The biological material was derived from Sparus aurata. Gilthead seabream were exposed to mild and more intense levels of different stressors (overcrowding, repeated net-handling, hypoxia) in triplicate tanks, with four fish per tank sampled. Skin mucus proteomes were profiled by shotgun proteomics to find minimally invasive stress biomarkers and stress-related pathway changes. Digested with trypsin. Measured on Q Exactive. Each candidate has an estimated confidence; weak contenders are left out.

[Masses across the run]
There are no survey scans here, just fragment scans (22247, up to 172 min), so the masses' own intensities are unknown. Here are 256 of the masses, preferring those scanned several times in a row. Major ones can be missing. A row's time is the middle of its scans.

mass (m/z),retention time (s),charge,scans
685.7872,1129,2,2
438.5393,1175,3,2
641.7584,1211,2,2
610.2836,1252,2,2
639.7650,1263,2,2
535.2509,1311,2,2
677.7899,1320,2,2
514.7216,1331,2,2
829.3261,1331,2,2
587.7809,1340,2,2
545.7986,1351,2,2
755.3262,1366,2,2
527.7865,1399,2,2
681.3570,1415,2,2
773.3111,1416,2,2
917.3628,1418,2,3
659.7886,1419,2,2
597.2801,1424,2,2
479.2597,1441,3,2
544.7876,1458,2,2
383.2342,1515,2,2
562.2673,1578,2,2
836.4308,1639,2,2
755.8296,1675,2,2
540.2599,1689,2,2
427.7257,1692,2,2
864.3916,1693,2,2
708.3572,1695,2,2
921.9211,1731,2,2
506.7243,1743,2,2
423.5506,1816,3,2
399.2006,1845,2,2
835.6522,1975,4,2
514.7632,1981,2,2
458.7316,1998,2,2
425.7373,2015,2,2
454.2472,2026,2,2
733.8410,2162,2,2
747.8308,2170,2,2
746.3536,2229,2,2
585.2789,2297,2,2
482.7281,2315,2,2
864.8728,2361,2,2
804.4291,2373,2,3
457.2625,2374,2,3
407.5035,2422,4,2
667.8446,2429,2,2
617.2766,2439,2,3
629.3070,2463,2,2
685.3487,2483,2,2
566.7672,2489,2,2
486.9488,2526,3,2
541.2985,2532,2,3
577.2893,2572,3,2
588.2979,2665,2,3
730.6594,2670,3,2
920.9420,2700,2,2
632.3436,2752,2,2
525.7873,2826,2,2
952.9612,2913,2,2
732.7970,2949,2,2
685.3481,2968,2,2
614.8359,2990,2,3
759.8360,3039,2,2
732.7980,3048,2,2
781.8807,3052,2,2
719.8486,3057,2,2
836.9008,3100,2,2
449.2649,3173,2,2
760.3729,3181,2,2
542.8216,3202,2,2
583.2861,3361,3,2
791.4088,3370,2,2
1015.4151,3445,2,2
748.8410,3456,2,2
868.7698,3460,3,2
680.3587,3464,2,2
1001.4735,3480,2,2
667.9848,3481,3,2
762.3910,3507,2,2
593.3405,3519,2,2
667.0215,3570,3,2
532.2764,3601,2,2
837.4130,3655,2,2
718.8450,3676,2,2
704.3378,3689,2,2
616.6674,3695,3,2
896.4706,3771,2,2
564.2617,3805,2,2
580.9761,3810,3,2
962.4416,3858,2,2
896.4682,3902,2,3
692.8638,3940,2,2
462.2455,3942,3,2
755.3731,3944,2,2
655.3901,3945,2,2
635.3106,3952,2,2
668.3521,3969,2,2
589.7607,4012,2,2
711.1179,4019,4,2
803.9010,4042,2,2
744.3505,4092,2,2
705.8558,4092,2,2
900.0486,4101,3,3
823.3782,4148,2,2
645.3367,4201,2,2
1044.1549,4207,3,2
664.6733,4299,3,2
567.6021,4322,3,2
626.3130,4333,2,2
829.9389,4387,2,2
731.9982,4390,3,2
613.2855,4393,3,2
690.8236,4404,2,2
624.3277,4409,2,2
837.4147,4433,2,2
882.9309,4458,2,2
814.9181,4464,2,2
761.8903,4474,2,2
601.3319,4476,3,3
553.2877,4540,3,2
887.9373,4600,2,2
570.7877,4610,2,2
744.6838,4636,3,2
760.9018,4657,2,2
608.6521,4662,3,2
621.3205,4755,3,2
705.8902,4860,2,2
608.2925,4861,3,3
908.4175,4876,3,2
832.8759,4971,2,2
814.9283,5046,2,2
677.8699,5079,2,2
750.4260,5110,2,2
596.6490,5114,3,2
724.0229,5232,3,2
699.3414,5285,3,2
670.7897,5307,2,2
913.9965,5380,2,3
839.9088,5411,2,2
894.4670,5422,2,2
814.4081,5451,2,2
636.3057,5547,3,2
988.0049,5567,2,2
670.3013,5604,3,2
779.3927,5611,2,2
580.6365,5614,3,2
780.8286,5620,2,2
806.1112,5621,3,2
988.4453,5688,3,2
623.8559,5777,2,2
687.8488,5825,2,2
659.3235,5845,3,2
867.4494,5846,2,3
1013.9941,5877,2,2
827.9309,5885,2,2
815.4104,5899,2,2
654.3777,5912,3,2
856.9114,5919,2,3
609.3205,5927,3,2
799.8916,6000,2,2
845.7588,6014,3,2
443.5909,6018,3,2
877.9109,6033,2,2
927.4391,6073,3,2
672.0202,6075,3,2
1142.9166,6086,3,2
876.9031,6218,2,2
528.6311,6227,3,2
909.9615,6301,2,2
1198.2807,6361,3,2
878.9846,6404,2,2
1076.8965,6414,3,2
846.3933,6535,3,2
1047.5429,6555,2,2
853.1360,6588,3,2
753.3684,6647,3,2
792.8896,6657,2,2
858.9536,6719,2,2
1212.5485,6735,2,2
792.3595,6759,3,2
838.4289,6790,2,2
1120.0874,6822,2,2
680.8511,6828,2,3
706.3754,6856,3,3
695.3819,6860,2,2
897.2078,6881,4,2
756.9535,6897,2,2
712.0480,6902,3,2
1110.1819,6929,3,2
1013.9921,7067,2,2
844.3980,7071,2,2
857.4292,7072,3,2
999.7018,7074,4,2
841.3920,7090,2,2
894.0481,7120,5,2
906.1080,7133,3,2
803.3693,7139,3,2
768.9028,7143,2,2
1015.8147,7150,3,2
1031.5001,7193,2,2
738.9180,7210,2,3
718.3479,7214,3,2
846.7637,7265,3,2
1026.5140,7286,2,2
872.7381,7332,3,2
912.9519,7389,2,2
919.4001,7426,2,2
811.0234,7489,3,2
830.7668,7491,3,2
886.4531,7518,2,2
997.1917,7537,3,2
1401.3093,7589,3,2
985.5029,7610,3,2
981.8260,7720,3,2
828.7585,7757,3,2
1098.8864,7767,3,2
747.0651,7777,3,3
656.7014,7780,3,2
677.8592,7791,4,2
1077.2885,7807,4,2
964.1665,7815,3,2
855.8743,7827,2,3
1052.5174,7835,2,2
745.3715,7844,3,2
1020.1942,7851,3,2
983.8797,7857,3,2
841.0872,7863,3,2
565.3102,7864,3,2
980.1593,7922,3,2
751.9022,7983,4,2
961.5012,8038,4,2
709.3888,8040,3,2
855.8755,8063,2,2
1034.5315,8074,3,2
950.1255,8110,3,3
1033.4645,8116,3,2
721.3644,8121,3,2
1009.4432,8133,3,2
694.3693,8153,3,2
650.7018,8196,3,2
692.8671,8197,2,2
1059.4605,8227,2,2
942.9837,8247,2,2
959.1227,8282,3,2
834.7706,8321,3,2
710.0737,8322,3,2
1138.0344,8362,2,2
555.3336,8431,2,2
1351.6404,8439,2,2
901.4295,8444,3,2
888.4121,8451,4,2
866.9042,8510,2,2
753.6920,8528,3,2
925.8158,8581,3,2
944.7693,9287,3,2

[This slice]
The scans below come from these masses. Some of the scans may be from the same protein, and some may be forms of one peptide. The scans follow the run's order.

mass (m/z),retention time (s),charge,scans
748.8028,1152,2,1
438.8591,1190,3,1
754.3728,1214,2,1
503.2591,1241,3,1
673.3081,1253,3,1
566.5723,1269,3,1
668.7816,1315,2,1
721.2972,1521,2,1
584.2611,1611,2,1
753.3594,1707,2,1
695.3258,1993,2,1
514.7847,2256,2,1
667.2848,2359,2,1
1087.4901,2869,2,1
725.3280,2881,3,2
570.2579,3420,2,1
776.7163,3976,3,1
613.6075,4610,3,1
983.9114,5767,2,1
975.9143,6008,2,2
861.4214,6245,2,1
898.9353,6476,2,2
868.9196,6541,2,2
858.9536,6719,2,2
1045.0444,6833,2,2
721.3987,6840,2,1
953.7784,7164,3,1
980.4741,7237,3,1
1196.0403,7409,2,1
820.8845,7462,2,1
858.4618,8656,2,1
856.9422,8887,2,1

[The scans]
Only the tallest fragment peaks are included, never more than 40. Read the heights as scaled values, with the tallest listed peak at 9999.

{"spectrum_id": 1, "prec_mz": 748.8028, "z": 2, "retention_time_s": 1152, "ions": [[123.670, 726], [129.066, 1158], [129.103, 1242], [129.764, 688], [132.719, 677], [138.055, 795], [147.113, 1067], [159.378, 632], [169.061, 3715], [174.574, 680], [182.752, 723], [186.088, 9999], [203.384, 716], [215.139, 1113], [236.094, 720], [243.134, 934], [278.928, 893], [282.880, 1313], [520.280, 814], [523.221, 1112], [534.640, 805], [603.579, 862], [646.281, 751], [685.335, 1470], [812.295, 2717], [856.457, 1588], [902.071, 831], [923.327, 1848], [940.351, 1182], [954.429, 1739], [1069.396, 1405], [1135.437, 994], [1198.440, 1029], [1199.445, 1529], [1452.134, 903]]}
Leading candidate: GQIEEQC[Carbamidomethyl]ENM[Oxidation]DK [near certain]
From: Pre-mRNA-processing factor 6 (PRPF6, A0A671WGW6)
Fragment annotation:
129.103 → y1-H2O
147.113 → y1
169.061 → b2-NH3
186.088 → b2
215.139 → internal IE-CO
243.134 → internal IE
523.221 → y4
812.295 → y6
923.327 → y7-NH3
940.351 → y7
1069.396 → y8
1198.440 → y9

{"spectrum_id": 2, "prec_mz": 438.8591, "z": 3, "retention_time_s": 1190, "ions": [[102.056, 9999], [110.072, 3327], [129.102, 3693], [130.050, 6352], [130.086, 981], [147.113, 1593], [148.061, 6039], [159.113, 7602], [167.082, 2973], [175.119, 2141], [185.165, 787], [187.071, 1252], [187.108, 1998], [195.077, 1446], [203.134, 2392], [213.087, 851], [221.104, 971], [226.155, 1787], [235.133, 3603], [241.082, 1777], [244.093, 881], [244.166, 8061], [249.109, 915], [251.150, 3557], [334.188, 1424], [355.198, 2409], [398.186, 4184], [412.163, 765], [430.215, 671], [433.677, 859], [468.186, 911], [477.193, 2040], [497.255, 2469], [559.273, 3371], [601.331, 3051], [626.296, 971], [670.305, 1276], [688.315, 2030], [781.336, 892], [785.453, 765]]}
Leading candidate: SVEM[Oxidation]HHESLTE [near certain]
From: Elongation factor 1-alpha (LOC115578801, A0A671YTW0)
Fragment annotation:
102.056 → immonium E
110.072 → immonium H
130.050 → y1-H2O
148.061 → y1
159.113 → a2
187.108 → b2
249.109 → y2
433.677 → b7++
468.186 → b8-H2O++
477.193 → b8++

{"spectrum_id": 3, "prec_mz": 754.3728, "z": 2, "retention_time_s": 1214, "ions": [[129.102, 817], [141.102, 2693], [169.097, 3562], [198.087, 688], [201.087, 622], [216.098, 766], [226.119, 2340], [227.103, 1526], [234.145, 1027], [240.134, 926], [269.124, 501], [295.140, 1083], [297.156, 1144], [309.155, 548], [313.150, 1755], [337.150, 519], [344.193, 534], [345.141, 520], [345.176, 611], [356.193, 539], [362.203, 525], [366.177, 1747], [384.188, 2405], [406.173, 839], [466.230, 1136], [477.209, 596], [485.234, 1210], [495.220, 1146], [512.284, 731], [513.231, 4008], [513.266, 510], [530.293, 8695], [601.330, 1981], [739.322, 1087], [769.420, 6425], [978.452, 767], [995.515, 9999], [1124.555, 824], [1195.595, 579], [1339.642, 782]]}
Leading candidate: PAGSAEPEPAAPAQSK [near certain]
From: Eukaryotic translation initiation factor 3 subunit G (EIF3G, A0A671WZM3)
Fragment annotation:
129.102 → y1-H2O
141.102 → a2
169.097 → b2
198.087 → internal QS-H2O
201.087 → internal AE
216.098 → internal QS
226.119 → b3
227.103 → internal EP
234.145 → y2
240.134 → internal PAA
295.140 → b4-H2O
297.156 → internal PAQ
313.150 → b4
344.193 → y3-H2O
345.141 → internal GSAE
345.176 → y3-NH3
356.193 → a5
362.203 → y3
366.177 → b5-H2O
384.188 → b5
466.230 → internal PEPAA
485.234 → a6
495.220 → b6-H2O
512.284 → y5-H2O
513.231 → b6
513.266 → y5-NH3
530.293 → y5
601.330 → y6
739.322 → b8
769.420 → y8
978.452 → b11
995.515 → y10
1124.555 → y11
1195.595 → y12
1339.642 → y14

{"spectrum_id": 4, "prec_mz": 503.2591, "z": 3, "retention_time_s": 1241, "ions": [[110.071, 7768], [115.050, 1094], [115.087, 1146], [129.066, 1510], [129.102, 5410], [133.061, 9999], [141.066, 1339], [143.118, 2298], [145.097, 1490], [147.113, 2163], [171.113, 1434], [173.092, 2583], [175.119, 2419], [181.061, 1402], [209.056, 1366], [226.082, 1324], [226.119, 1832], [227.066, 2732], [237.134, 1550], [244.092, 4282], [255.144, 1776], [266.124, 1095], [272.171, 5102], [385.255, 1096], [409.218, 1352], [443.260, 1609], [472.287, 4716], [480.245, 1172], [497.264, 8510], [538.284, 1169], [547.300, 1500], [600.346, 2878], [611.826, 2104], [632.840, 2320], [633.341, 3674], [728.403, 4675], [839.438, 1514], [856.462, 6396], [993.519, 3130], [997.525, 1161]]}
Leading candidate: DQTAVHQQQSLPR [near certain]
From: Kinesin family member 13B (KIF13B, A0A671XLT9)
Fragment annotation:
110.071 → immonium H
143.118 → internal AV-CO
145.097 → internal TA-CO
171.113 → internal AV
173.092 → internal TA
175.119 → y1
226.082 → b2-H2O
227.066 → b2-NH3
237.134 → internal VH
244.092 → b2
255.144 → y2-NH3
266.124 → internal HQ
272.171 → y2
385.255 → y3
409.218 → internal TAVH
472.287 → y4
497.264 → y8++
538.284 → y9-NH3++
600.346 → y5
632.840 → y11++
728.403 → y6
839.438 → y7-NH3
856.462 → y7
993.519 → y8

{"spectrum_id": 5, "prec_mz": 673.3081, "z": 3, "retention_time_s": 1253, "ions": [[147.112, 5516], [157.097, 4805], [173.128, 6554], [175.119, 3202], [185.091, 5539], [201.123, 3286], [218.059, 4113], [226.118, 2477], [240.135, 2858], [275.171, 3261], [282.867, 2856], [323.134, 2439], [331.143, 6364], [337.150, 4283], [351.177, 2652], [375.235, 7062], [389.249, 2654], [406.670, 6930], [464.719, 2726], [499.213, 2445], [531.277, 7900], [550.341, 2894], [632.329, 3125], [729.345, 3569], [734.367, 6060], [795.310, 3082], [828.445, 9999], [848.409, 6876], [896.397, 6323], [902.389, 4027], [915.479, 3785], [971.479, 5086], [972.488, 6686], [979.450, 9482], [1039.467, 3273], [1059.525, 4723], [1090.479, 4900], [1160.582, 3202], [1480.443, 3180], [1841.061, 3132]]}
Leading candidate: C[Carbamidomethyl]GLTEHNVQMNSEENKK [near certain]
From: Testin (TES, A0A671V1X9)
Fragment annotation:
147.112 → y1
218.059 → b2
331.143 → b3
351.177 → internal HNV
389.249 → y3
406.670 → b7++
729.345 → y12++
734.367 → y6
795.310 → b7-NH3
848.409 → y7
979.450 → y8
1039.467 → b9
1090.479 → y9-NH3

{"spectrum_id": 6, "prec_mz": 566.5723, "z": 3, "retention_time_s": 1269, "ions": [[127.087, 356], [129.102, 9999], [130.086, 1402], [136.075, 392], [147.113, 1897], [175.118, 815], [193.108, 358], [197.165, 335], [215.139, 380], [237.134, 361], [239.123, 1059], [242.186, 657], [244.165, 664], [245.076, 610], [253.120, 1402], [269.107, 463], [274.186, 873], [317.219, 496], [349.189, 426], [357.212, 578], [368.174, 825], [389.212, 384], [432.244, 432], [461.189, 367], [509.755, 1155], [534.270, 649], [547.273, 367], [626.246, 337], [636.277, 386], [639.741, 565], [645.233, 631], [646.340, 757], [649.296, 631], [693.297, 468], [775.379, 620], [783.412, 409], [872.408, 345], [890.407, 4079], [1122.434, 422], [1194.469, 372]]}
Leading candidate: HMVHAGGDDEDGGAAMK [near certain]
From: Kinesin family member 13B (KIF13B, A0A671XLT9)
Fragment annotation:
129.102 → y1-H2O
130.086 → y1-NH3
147.113 → y1
253.120 → b4++
269.107 → b2
349.189 → y3
368.174 → b3
534.270 → y6
639.741 → b13++
649.296 → y7
1122.434 → y12
Further peaks fit a co-eluting peptide: LKDEVDDAVK [z=2] - b2 242.186, y3 317.219, b3 357.212, y4 432.244, y5 547.273, y6 646.340, y7 775.379, y8 890.407

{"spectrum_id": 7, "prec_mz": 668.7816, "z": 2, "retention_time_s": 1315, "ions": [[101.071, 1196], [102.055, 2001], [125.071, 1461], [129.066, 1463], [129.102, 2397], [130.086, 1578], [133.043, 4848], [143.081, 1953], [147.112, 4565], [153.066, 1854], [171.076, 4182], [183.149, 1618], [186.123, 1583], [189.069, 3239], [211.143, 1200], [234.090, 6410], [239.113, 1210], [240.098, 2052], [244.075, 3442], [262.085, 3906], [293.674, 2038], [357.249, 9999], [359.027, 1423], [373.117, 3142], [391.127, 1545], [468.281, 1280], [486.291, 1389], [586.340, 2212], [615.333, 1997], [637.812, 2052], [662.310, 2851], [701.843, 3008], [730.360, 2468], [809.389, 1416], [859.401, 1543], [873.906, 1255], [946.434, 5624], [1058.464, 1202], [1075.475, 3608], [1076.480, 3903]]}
Leading candidate: C[Carbamidomethyl]TESEDEEPIK [near certain]
From: Ubiquitin carboxyl-terminal hydrolase (USP14, A0A671Y160)
Fragment annotation:
102.055 → immonium E
129.102 → y1-H2O
130.086 → y1-NH3
133.043 → a1
147.112 → y1
183.149 → internal PI-CO
211.143 → internal PI
234.090 → a2
244.075 → b2-H2O
262.085 → b2
357.249 → y3
373.117 → b3-H2O
391.127 → b3
468.281 → y4-H2O
486.291 → y4
615.333 → y5
730.360 → y6
859.401 → y7
946.434 → y8
1075.475 → y9
1076.480 → y9 13C

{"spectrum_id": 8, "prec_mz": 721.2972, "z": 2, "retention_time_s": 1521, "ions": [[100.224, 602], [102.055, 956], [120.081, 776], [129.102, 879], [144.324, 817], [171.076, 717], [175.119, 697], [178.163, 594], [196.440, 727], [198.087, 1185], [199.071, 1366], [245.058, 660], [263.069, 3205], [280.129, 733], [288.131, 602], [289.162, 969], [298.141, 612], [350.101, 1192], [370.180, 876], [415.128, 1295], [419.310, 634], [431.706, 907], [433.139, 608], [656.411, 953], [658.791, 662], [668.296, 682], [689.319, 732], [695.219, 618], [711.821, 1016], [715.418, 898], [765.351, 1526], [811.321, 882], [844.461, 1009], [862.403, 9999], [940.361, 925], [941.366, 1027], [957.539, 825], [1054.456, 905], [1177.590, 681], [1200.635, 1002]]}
Leading candidate: M[Oxidation]DSTEPPYSENR [near certain]
From: Elongation factor 1-alpha (LOC115578801, A0A671YTW0)
Fragment annotation:
102.055 → immonium E
175.119 → y1
199.071 → b2-CH4SO
245.058 → b2-H2O
263.069 → b2
289.162 → y2
350.101 → b3
431.706 → y7++
433.139 → b4-H2O
668.296 → y5
765.351 → y6
862.403 → y7

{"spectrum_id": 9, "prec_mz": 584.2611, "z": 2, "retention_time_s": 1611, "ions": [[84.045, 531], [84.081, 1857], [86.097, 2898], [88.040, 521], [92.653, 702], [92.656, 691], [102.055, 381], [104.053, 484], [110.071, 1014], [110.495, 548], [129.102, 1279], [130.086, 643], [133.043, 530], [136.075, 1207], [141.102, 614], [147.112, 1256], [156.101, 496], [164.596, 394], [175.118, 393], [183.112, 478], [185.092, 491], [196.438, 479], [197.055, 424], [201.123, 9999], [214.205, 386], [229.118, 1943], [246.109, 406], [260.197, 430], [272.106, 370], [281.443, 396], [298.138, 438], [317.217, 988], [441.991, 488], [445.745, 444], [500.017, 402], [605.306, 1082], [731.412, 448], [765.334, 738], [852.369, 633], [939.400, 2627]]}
Leading candidate: DISSC[Carbamidomethyl]C[Carbamidomethyl]QGIK [near certain]
From: TBC1 domain family member 4 (TBC1D4, A0A671UY36)
Fragment annotation:
84.045 → immonium Q-NH3
84.081 → immonium K-NH3
86.097 → immonium L/I
88.040 → a1
129.102 → y1-H2O
130.086 → y1-NH3
133.043 → immonium C(cam)
147.112 → y1
201.123 → a2
229.118 → b2
260.197 → y2
298.138 → b3-H2O
317.217 → y3
605.306 → y5
765.334 → y6
852.369 → y7
939.400 → y8

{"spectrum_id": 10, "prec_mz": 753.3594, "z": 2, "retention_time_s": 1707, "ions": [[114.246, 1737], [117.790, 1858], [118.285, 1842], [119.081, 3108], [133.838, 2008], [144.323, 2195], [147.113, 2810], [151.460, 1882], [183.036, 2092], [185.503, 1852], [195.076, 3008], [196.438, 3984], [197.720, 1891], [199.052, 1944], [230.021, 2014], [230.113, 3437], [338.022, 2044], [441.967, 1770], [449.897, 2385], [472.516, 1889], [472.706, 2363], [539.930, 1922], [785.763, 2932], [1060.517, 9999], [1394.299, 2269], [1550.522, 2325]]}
Leading candidate: unassigned

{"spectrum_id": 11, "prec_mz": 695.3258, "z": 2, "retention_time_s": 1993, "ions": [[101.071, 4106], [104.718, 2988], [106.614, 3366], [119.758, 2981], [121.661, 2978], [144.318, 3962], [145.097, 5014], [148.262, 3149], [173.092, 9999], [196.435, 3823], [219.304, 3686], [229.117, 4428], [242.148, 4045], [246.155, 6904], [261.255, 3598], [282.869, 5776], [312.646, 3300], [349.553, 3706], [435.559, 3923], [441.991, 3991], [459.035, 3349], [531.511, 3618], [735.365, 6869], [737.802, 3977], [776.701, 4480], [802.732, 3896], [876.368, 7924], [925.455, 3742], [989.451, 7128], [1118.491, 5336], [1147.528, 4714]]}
Leading candidate: TAVELEEQEDAR [very likely]
From: Pre-mRNA-processing factor 6 (PRPF6, A0A671WGW6)
Fragment annotation:
101.071 → immonium Q
145.097 → a2
173.092 → b2
246.155 → y2
876.368 → y7
989.451 → y8
1118.491 → y9

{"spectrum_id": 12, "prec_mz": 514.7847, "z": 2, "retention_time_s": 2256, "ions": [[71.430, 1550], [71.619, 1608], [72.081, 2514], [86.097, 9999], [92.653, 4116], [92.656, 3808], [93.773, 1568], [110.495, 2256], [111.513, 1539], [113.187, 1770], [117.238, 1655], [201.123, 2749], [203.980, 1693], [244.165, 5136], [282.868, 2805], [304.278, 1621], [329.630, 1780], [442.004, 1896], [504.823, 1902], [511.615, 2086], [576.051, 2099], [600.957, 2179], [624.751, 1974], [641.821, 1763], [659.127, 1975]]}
Leading candidate: LSEVSPATPK [toss-up]
From: Centrosomal protein of 104 kDa (CEP104, A0A671TZR9), if the peptide is right
Fragment annotation:
72.081 → immonium V
86.097 → immonium L/I
201.123 → b2
244.165 → y2

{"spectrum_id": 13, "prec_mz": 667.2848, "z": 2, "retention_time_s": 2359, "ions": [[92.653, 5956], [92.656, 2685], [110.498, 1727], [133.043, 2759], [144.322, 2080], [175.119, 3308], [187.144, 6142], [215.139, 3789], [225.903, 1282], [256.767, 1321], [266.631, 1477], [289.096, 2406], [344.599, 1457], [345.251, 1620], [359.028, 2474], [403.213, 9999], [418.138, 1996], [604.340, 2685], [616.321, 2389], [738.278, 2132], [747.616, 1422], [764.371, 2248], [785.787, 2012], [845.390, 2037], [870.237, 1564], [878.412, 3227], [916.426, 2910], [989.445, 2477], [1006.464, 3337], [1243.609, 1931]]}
Leading candidate: C[Carbamidomethyl]QENC[Carbamidomethyl]PEGLAR [very likely]
From: R-spondin 3 (RSPO3, A0A671X4Q0)
Fragment annotation:
133.043 → a1
175.119 → y1
289.096 → b2
418.138 → b3
916.426 → y8

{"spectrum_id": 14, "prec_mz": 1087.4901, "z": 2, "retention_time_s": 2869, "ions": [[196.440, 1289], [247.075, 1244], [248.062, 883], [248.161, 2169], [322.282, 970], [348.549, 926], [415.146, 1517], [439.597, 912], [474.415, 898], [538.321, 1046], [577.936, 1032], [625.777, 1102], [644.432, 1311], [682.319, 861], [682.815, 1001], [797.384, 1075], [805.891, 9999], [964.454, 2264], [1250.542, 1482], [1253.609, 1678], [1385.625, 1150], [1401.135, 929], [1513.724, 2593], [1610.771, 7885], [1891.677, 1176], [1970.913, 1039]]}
Leading candidate: MDSTEPPYSENRYNEITK [very likely]
From: Elongation factor 1-alpha (LOC115578801, A0A671YTW0)
Fragment annotation:
247.075 → b2
248.161 → y2
797.384 → y13-NH3++
805.891 → y13++
964.454 → y16++
1253.609 → y10
1513.724 → y12
1610.771 → y13

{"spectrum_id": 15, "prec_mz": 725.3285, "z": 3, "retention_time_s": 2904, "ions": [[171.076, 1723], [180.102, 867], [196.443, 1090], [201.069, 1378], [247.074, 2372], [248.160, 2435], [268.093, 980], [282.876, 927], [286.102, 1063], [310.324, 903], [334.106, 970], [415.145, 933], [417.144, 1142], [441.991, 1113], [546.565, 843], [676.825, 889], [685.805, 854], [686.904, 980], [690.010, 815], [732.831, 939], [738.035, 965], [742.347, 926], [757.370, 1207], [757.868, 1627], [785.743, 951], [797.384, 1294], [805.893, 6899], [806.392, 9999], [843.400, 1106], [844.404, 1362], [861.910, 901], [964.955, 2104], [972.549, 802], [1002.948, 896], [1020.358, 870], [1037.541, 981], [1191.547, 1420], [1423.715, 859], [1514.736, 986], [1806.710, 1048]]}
The same neutral mass as scan 14, at another charge. The peaks in common include scan 14's b2, y2 and y13++.
Leading candidate: MDSTEPPYSENRYNEITK [very likely]
From: Elongation factor 1-alpha (LOC115578801, A0A671YTW0)
Fragment annotation:
247.074 → b2
248.160 → y2
334.106 → b3
417.144 → b4-H2O
757.370 → y12++
757.868 → y12++ 13C
797.384 → y13-NH3++
805.893 → y13++
806.392 → y13++ 13C
1037.541 → y8

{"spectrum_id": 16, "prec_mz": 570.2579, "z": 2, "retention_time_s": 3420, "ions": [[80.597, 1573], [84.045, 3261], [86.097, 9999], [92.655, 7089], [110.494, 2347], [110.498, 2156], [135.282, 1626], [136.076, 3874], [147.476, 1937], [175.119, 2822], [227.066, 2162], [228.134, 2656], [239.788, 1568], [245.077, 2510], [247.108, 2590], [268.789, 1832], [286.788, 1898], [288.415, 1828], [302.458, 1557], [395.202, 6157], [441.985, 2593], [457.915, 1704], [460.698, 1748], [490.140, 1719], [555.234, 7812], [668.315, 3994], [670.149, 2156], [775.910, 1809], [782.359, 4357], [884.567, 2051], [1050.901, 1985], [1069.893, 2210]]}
Leading candidate: EDLNLC[Carbamidomethyl]GYR [very likely]
From: Twinfilin-1 (TWF1, A0A671YCK4)
Fragment annotation:
84.045 → immonium E-H2O
86.097 → immonium L/I
136.076 → immonium Y
175.119 → y1
227.066 → b2-H2O
228.134 → internal LN
245.077 → b2
395.202 → y3
555.234 → y4
668.315 → y5
782.359 → y6

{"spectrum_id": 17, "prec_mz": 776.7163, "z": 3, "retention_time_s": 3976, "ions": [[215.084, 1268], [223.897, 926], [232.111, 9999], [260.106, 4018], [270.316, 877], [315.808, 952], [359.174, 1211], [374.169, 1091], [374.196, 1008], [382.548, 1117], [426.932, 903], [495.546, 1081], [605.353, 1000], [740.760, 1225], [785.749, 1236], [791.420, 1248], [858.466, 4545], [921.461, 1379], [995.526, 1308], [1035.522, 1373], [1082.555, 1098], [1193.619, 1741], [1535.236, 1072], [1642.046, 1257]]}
Leading candidate: C[Carbamidomethyl]VVEMEGSQTVLHPAITNTNK [toss-up]
From: Kinesin family member 13B (KIF13B, A0A671XLT9), if the peptide is right
Fragment annotation:
232.111 → a2
260.106 → b2
359.174 → b3
374.169 → internal GSQT
858.466 → y8
995.526 → y9

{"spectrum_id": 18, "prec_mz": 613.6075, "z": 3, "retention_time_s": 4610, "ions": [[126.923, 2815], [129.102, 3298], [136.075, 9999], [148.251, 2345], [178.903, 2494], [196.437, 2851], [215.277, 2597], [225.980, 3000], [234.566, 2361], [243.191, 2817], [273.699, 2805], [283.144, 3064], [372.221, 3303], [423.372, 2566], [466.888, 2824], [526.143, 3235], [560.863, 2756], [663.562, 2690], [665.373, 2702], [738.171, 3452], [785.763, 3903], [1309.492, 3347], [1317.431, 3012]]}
Leading candidate: no reliable match

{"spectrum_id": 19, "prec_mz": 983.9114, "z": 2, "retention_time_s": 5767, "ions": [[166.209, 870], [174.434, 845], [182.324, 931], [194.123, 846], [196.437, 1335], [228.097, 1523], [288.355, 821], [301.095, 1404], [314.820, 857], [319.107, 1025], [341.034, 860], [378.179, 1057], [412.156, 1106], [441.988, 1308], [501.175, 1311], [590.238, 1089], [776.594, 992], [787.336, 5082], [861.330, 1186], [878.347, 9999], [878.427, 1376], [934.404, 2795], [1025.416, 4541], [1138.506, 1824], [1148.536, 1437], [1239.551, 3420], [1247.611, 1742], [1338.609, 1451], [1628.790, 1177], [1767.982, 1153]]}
Leading candidate: GC[Carbamidomethyl]TM[Oxidation]YVTLFPC[Carbamidomethyl]NEC[Carbamidomethyl]AK [very likely]
From: Deoxycytidylate deaminase (LOC115581070, A0A671W2G8)
Fragment annotation:
301.095 → b3-H2O
319.107 → b3
378.179 → y3
412.156 → internal TM[Oxidation]Y
501.175 → internal PC[Carbamidomethyl]NE
878.347 → y7
1025.416 → y8
1138.506 → y9
1239.551 → y10
1338.609 → y11

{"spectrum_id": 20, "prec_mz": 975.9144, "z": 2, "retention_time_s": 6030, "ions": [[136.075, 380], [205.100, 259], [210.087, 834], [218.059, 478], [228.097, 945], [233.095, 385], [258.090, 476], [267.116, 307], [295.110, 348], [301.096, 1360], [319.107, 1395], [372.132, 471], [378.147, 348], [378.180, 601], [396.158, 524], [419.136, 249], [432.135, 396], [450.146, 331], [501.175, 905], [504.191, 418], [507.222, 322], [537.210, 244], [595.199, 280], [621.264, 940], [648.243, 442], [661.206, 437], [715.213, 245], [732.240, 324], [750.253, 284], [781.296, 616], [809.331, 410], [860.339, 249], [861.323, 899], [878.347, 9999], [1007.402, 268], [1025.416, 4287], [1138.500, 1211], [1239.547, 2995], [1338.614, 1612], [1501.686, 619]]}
Relative to scan 19, this peptide measures about 15.99 Da lighter. Recurring here: scan 19's b3, y3, y7, y8, y9, y10 and y11.
Leading candidate: GC[Carbamidomethyl]TMYVTLFPC[Carbamidomethyl]NEC[Carbamidomethyl]AK [near certain]
From: Deoxycytidylate deaminase (LOC115581070, A0A671W2G8)
Fragment annotation:
136.075 → immonium Y
205.100 → internal TM-CO
218.059 → b2
233.095 → internal TM
258.090 → internal PC[Carbamidomethyl]
267.116 → internal MY-CO
295.110 → internal MY
301.096 → b3-H2O
319.107 → b3
372.132 → internal PC[Carbamidomethyl]N
378.147 → internal TMY-H2O
378.180 → y3
396.158 → internal TMY
432.135 → b4-H2O
450.146 → b4
501.175 → internal PC[Carbamidomethyl]NE
507.222 → y4
595.199 → b5-H2O
621.264 → y5
661.206 → internal PC[Carbamidomethyl]NEC[Carbamidomethyl]
732.240 → internal PC[Carbamidomethyl]NEC[Carbamidomethyl]A
781.296 → y6
860.339 → y7-H2O
861.323 → y7-NH3
878.347 → y7
1007.402 → y8-H2O
1025.416 → y8
1138.500 → y9
1239.547 → y10
1338.614 → y11
1501.686 → y12

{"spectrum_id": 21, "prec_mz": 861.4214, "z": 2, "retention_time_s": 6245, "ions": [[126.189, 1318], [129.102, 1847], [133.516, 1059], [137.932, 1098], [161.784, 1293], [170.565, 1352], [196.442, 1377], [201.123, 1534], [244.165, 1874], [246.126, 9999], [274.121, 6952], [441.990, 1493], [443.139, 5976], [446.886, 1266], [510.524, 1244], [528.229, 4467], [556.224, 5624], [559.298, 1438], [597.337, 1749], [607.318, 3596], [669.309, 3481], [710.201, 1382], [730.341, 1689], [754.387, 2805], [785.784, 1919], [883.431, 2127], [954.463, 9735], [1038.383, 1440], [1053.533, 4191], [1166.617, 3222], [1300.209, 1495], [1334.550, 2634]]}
Leading candidate: [Gln->pyro-Glu]-QSEDILVAEFPEHPK [near certain]
From: Prolyl endopeptidase (LOC115579481, A0A671VWZ2)
Fragment annotation:
129.102 → y1-H2O
244.165 → y2
443.139 → b4
528.229 → a5
556.224 → b5
607.318 → y5
669.309 → b6
754.387 → y6
883.431 → y7
954.463 → y8
1053.533 → y9
1166.617 → y10

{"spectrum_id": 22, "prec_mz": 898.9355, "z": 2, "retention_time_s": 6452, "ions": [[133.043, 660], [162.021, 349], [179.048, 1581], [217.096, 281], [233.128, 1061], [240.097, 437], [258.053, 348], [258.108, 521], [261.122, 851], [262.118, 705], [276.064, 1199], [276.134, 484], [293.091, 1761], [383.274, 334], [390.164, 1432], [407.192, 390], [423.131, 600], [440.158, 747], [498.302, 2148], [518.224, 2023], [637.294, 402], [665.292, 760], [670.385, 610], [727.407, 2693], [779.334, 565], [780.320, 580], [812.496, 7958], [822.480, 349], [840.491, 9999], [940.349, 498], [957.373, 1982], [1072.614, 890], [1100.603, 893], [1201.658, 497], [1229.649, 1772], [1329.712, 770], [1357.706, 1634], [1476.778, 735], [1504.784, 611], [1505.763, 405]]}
Leading candidate: RLLDTAGIPYEQFNC[Carbamidomethyl] [near certain]
From: Deoxycytidylate deaminase (LOC115581070, A0A671W2G8)
Fragment annotation:
133.043 → immonium C(cam)
179.048 → y1
233.128 → internal PY-CO
240.097 → internal EQ-H2O
258.108 → internal EQ
261.122 → internal PY
262.118 → internal FN
276.064 → y2-NH3
276.134 → internal QF
293.091 → y2
383.274 → b3
390.164 → internal PYE
423.131 → y3-NH3
440.158 → y3
498.302 → b4
518.224 → internal PYEQ
665.292 → internal PYEQF
670.385 → b6
727.407 → b7
779.334 → internal PYEQFN
812.496 → a8
822.480 → b8-H2O
840.491 → b8
940.349 → y7-NH3
957.373 → y7
1072.614 → a10
1100.603 → b10
1201.658 → a11
1229.649 → b11
1329.712 → a12
1357.706 → b12
1476.778 → a13
1504.784 → b13

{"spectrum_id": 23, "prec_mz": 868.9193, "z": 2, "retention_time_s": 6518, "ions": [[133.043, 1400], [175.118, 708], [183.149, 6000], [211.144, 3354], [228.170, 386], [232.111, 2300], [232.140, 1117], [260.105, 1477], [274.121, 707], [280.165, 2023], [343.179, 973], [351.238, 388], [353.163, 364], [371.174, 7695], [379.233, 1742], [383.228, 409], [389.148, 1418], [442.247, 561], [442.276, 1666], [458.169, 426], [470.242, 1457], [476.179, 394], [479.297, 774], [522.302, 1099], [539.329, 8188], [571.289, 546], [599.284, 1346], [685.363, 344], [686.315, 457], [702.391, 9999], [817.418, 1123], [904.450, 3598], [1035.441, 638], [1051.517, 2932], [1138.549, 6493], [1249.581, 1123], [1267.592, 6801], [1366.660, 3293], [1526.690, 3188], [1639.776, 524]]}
Leading candidate: PLC[Carbamidomethyl]VESFSDYPPLGR [near certain]
From: Elongation factor 1-alpha (LOC115578801, A0A671YTW0)
Fragment annotation:
133.043 → immonium C(cam)
175.118 → y1
183.149 → a2
211.144 → b2
232.111 → internal C[Carbamidomethyl]V-CO
232.140 → y2
260.105 → internal C[Carbamidomethyl]V
274.121 → internal LC[Carbamidomethyl]
343.179 → a3
353.163 → b3-H2O
371.174 → b3
389.148 → internal C[Carbamidomethyl]VE
442.247 → a4
442.276 → y4
470.242 → b4
476.179 → internal C[Carbamidomethyl]VES
522.302 → y5-NH3
539.329 → y5
571.289 → a5
599.284 → b5
685.363 → y6-NH3
686.315 → b6
702.391 → y6
817.418 → y7
904.450 → y8
1035.441 → b9
1051.517 → y9
1138.549 → y10
1249.581 → y11-H2O
1267.592 → y11
1366.660 → y12
1526.690 → y13
1639.776 → y14

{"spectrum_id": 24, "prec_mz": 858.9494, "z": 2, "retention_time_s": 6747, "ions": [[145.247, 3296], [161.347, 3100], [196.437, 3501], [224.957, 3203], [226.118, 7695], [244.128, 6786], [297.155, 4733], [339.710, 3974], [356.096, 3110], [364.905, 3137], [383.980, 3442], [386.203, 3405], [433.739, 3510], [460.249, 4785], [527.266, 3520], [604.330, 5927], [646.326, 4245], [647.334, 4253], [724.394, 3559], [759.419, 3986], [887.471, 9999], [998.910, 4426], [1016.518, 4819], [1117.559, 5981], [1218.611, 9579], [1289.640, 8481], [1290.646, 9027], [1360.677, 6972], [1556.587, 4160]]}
Leading candidate: AATIAATTEGALWGLDR [near certain]
From: cAMP-dependent protein kinase type II-alpha regulatory subunit (PRKAR2A, A0A671YT49)
Fragment annotation:
226.118 → b3-H2O
244.128 → b3
386.203 → y3-NH3
460.249 → y4
646.326 → y5
759.419 → y6
887.471 → y8
1016.518 → y9
1117.559 → y10
1218.611 → y11
1289.640 → y12
1290.646 → y12 13C
1360.677 → y13

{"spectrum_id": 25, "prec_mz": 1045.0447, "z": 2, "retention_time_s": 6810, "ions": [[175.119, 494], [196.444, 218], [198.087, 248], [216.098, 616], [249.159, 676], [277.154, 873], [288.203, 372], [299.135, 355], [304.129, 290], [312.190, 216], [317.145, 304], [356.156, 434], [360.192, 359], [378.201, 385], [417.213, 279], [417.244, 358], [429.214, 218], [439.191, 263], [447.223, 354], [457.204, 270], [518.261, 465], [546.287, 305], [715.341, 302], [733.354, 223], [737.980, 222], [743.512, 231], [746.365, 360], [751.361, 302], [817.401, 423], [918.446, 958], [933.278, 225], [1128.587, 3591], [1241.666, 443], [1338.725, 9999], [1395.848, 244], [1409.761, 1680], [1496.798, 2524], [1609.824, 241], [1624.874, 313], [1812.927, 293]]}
Leading candidate: YLTSQSAPLPLTAAEEELR [near certain]
From: Twinfilin-1 (TWF1, A0A671YCK4)
Fragment annotation:
175.119 → y1
198.087 → internal SQ-H2O
216.098 → internal SQ
249.159 → a2
277.154 → b2
288.203 → y2
299.135 → internal TSQ-H2O
312.190 → internal PLT
317.145 → internal TSQ
360.192 → b3-H2O
378.201 → b3
417.244 → y3
447.223 → b4-H2O
546.287 → y4
733.354 → b7-H2O
746.365 → y6
751.361 → b7
817.401 → y7
918.446 → y8
1128.587 → y10
1241.666 → y11
1338.725 → y12
1409.761 → y13
1496.798 → y14
1812.927 → y17

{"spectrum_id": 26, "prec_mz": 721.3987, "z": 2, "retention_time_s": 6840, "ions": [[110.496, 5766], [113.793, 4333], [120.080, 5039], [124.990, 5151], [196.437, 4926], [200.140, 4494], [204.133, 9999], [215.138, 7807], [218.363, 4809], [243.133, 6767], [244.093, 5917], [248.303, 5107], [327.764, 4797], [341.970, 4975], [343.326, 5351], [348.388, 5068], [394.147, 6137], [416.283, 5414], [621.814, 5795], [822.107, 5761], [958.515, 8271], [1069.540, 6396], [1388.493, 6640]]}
Leading candidate: ELLQNELGELVGK [very likely]
From: Protein S100 (LOC115578391, A0A671USG8)
Fragment annotation:
204.133 → y2
215.138 → a2
243.133 → b2
416.283 → y4
958.515 → y9
1069.540 → y10-NH3

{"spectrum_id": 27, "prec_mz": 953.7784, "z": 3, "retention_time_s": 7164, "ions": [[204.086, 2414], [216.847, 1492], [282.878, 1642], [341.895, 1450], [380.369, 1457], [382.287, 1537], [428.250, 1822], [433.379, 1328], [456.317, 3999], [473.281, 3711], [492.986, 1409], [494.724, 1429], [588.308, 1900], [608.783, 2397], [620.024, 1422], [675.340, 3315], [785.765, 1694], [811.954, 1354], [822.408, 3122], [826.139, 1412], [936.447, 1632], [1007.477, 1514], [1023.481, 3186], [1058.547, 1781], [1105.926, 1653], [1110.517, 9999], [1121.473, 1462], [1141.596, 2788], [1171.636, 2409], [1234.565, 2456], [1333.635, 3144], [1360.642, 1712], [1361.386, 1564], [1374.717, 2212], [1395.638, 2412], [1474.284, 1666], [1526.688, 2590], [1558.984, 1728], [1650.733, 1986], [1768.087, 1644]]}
Leading candidate: GYADENIRDSIVMGEVSSNFSDLNAR [very likely]
From: Integrin beta (ITGB4, A0A671XA95)
Fragment annotation:
473.281 → y4
588.308 → y5
608.783 → b11-H2O++
675.340 → y6
822.408 → y7
936.447 → y8
1023.481 → y9
1110.517 → y10
1121.473 → b10
1234.565 → b11
1333.635 → b12
1395.638 → y13
1526.688 → y14
1650.733 → b15

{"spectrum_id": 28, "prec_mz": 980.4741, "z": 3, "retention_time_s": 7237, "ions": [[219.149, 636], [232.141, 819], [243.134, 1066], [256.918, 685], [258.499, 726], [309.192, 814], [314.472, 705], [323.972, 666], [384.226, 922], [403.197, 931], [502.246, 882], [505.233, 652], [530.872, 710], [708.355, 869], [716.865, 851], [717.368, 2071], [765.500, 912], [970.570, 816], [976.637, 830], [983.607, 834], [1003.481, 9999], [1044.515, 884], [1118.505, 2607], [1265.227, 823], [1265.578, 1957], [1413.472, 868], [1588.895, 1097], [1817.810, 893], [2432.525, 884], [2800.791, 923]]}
Leading candidate: SHPGPIQPETFQLELFDPSSNASVGER [toss-up]
From: Integrin beta (ITGB4, A0A671XA95), if the peptide is right
Fragment annotation:
243.134 → internal LE
502.246 → y10++
505.233 → internal ELFD
708.355 → b13-NH3++
716.865 → b13++
717.368 → b7
1003.481 → y10
1044.515 → b10
1118.505 → y11
1265.578 → y12

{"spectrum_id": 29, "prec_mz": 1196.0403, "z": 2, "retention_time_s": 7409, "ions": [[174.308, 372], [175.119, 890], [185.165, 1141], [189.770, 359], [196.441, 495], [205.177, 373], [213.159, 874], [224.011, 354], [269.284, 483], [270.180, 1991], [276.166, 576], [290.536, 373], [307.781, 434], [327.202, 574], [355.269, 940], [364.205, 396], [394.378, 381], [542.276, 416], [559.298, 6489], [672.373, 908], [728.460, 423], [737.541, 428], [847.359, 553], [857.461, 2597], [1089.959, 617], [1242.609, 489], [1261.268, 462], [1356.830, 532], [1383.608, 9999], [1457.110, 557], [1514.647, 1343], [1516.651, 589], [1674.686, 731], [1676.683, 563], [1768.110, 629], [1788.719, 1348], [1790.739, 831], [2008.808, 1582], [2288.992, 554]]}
Leading candidate: IVGIGYNC[Carbamidomethyl]MPN[Ammonia-loss]GC[Carbamidomethyl]DGQLPWTR [likely]
From: Deoxycytidylate deaminase (LOC115581070, A0A671W2G8), if the peptide is right
Fragment annotation:
175.119 → y1
185.165 → a2
213.159 → b2
270.180 → b3
276.166 → y2
327.202 → internal VGIG
542.276 → y4-NH3
559.298 → y4
857.461 → y7
1089.959 → y19++
1383.608 → y12
1514.647 → y13
1674.686 → y14
1788.719 → y15
2008.808 → y17

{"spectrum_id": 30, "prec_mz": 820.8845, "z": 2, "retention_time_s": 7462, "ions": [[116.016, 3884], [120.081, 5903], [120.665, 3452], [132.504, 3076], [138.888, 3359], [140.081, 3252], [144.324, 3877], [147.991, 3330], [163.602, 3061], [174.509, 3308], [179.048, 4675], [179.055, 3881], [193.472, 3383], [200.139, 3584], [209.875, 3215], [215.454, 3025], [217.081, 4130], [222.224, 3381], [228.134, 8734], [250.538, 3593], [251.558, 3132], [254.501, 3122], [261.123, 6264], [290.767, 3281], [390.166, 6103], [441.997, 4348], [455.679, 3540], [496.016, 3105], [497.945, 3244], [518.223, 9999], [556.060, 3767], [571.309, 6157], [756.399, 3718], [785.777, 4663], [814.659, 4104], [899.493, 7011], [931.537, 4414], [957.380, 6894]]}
Relative to scan 22, the neutral mass is about 156.10 Da lighter. Recurring here: that scan's y1 and y7. Shifted by that mass: that scan's b7 to 571.309 (b6 here).
Leading candidate: LLDTAGIPYEQFNC[Carbamidomethyl] [toss-up]
From: Deoxycytidylate deaminase (LOC115581070, A0A671W2G8), if the peptide is right
Fragment annotation:
120.081 → immonium F
179.048 → y1
571.309 → b6
957.380 → y7

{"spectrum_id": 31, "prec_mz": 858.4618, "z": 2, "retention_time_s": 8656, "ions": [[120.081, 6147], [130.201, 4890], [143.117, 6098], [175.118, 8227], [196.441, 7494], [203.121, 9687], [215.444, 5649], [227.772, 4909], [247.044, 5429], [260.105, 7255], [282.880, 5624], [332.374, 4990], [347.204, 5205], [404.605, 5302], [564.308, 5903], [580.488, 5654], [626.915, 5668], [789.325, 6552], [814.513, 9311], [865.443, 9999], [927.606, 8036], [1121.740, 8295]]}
Leading candidate: GLGTDEDTILQLLTAR [very likely]
From: Annexin (ANXA5, A0A671YT50)
Fragment annotation:
143.117 → a2
175.118 → y1
347.204 → y3
789.325 → b8
814.513 → y7
927.606 → y8

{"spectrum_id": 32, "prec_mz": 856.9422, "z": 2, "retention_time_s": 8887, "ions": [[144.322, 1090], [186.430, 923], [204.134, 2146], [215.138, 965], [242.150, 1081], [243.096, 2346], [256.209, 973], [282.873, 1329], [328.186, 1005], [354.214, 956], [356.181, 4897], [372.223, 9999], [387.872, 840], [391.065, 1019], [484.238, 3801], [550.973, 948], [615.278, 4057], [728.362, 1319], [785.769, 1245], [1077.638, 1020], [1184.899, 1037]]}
Leading candidate: [Acetyl]-AELQMLLEEEIPAGK [near certain]
From: Abl-interactor 1a (ABI1, A0A671WKE3)
Fragment annotation:
204.134 → y2
242.150 → internal LQ
243.096 → b2
328.186 → a3
354.214 → y4-H2O
356.181 → b3
372.223 → y4
484.238 → b4
615.278 → b5
728.362 → b6

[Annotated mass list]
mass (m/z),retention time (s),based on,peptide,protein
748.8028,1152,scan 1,GQIEEQC[Carbamidomethyl]ENM[Oxidation]DK,PRPF6
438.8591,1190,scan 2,SVEM[Oxidation]HHESLTE,Elongation factor 1-alpha (A0A671YTW0)
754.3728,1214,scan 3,PAGSAEPEPAAPAQSK,EIF3G
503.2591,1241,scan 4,DQTAVHQQQSLPR,KIF13B
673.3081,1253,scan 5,C[Carbamidomethyl]GLTEHNVQMNSEENKK,TES
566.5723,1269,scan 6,HMVHAGGDDEDGGAAMK,KIF13B
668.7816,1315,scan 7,C[Carbamidomethyl]TESEDEEPIK,USP14
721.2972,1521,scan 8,M[Oxidation]DSTEPPYSENR,Elongation factor 1-alpha (A0A671YTW0)
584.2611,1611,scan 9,DISSC[Carbamidomethyl]C[Carbamidomethyl]QGIK,TBC1D4
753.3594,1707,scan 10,no label,-
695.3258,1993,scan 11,TAVELEEQEDAR,PRPF6
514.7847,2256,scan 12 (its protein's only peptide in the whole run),LSEVSPATPK (uncertain),"CEP104, if the peptide is right (rests on one peptide)"
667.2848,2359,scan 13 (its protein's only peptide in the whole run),C[Carbamidomethyl]QENC[Carbamidomethyl]PEGLAR,RSPO3 (rests on one peptide)
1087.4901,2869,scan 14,MDSTEPPYSENRYNEITK,Elongation factor 1-alpha (A0A671YTW0)
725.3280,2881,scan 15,MDSTEPPYSENRYNEITK,Elongation factor 1-alpha (A0A671YTW0)
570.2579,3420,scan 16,EDLNLC[Carbamidomethyl]GYR,TWF1
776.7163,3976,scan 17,C[Carbamidomethyl]VVEMEGSQTVLHPAITNTNK (uncertain),"KIF13B, if the peptide is right"
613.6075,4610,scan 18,no label,-
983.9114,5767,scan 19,GC[Carbamidomethyl]TM[Oxidation]YVTLFPC[Carbamidomethyl]NEC[Carbamidomethyl]AK,Deoxycytidylate deaminase (A0A671W2G8)
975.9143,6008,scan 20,GC[Carbamidomethyl]TMYVTLFPC[Carbamidomethyl]NEC[Carbamidomethyl]AK,Deoxycytidylate deaminase (A0A671W2G8)
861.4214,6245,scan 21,[Gln->pyro-Glu]-QSEDILVAEFPEHPK,Prolyl endopeptidase (A0A671VWZ2)
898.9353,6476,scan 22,RLLDTAGIPYEQFNC[Carbamidomethyl],Deoxycytidylate deaminase (A0A671W2G8)
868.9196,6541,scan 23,PLC[Carbamidomethyl]VESFSDYPPLGR,Elongation factor 1-alpha (A0A671YTW0)
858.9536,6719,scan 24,AATIAATTEGALWGLDR,PRKAR2A
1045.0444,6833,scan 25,YLTSQSAPLPLTAAEEELR,TWF1
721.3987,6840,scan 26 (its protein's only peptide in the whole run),ELLQNELGELVGK,Protein S100 (A0A671USG8) (rests on one peptide)
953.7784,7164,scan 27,GYADENIRDSIVMGEVSSNFSDLNAR,ITGB4
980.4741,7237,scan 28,SHPGPIQPETFQLELFDPSSNASVGER (uncertain),"ITGB4, if the peptide is right"
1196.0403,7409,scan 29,IVGIGYNC[Carbamidomethyl]MPN[Ammonia-loss]GC[Carbamidomethyl]DGQLPWTR (uncertain),"Deoxycytidylate deaminase (A0A671W2G8), if the peptide is right"
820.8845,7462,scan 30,LLDTAGIPYEQFNC[Carbamidomethyl] (uncertain),"Deoxycytidylate deaminase (A0A671W2G8), if the peptide is right"
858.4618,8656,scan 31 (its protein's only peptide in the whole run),GLGTDEDTILQLLTAR,ANXA5 (rests on one peptide)
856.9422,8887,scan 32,[Acetyl]-AELQMLLEEEIPAGK,ABI1

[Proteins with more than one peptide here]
- Scans 1 and 11: 2 peptides of Pre-mRNA-processing factor 6 (PRPF6, A0A671WGW6). These scans cover residues 437-448 and 744-755 of its 969 residues.
- Scans 2, 8, 14, 15 and 23: 4 peptides of Elongation factor 1-alpha (LOC115578801, A0A671YTW0). These scans cover residues 155-172, 291-301 and 409-423 of its 462 residues.
- Scans 4 and 6: 2 peptides of Kinesin family member 13B (KIF13B, A0A671XLT9). These scans cover residues 552-568 and 1482-1494 of its 2050 residues. Scan 17 may belong here too.
- Scans 16 and 25: 2 peptides of Twinfilin-1 (TWF1, A0A671YCK4). These scans cover residues 128-136 and 138-156 of its 350 residues.
- Scans 19, 20 and 22: 2 peptides of Deoxycytidylate deaminase (LOC115581070, A0A671W2G8). These scans cover residues 84-99 and 127-141 of its 141 residues. Scans 29 and 30 may belong here too.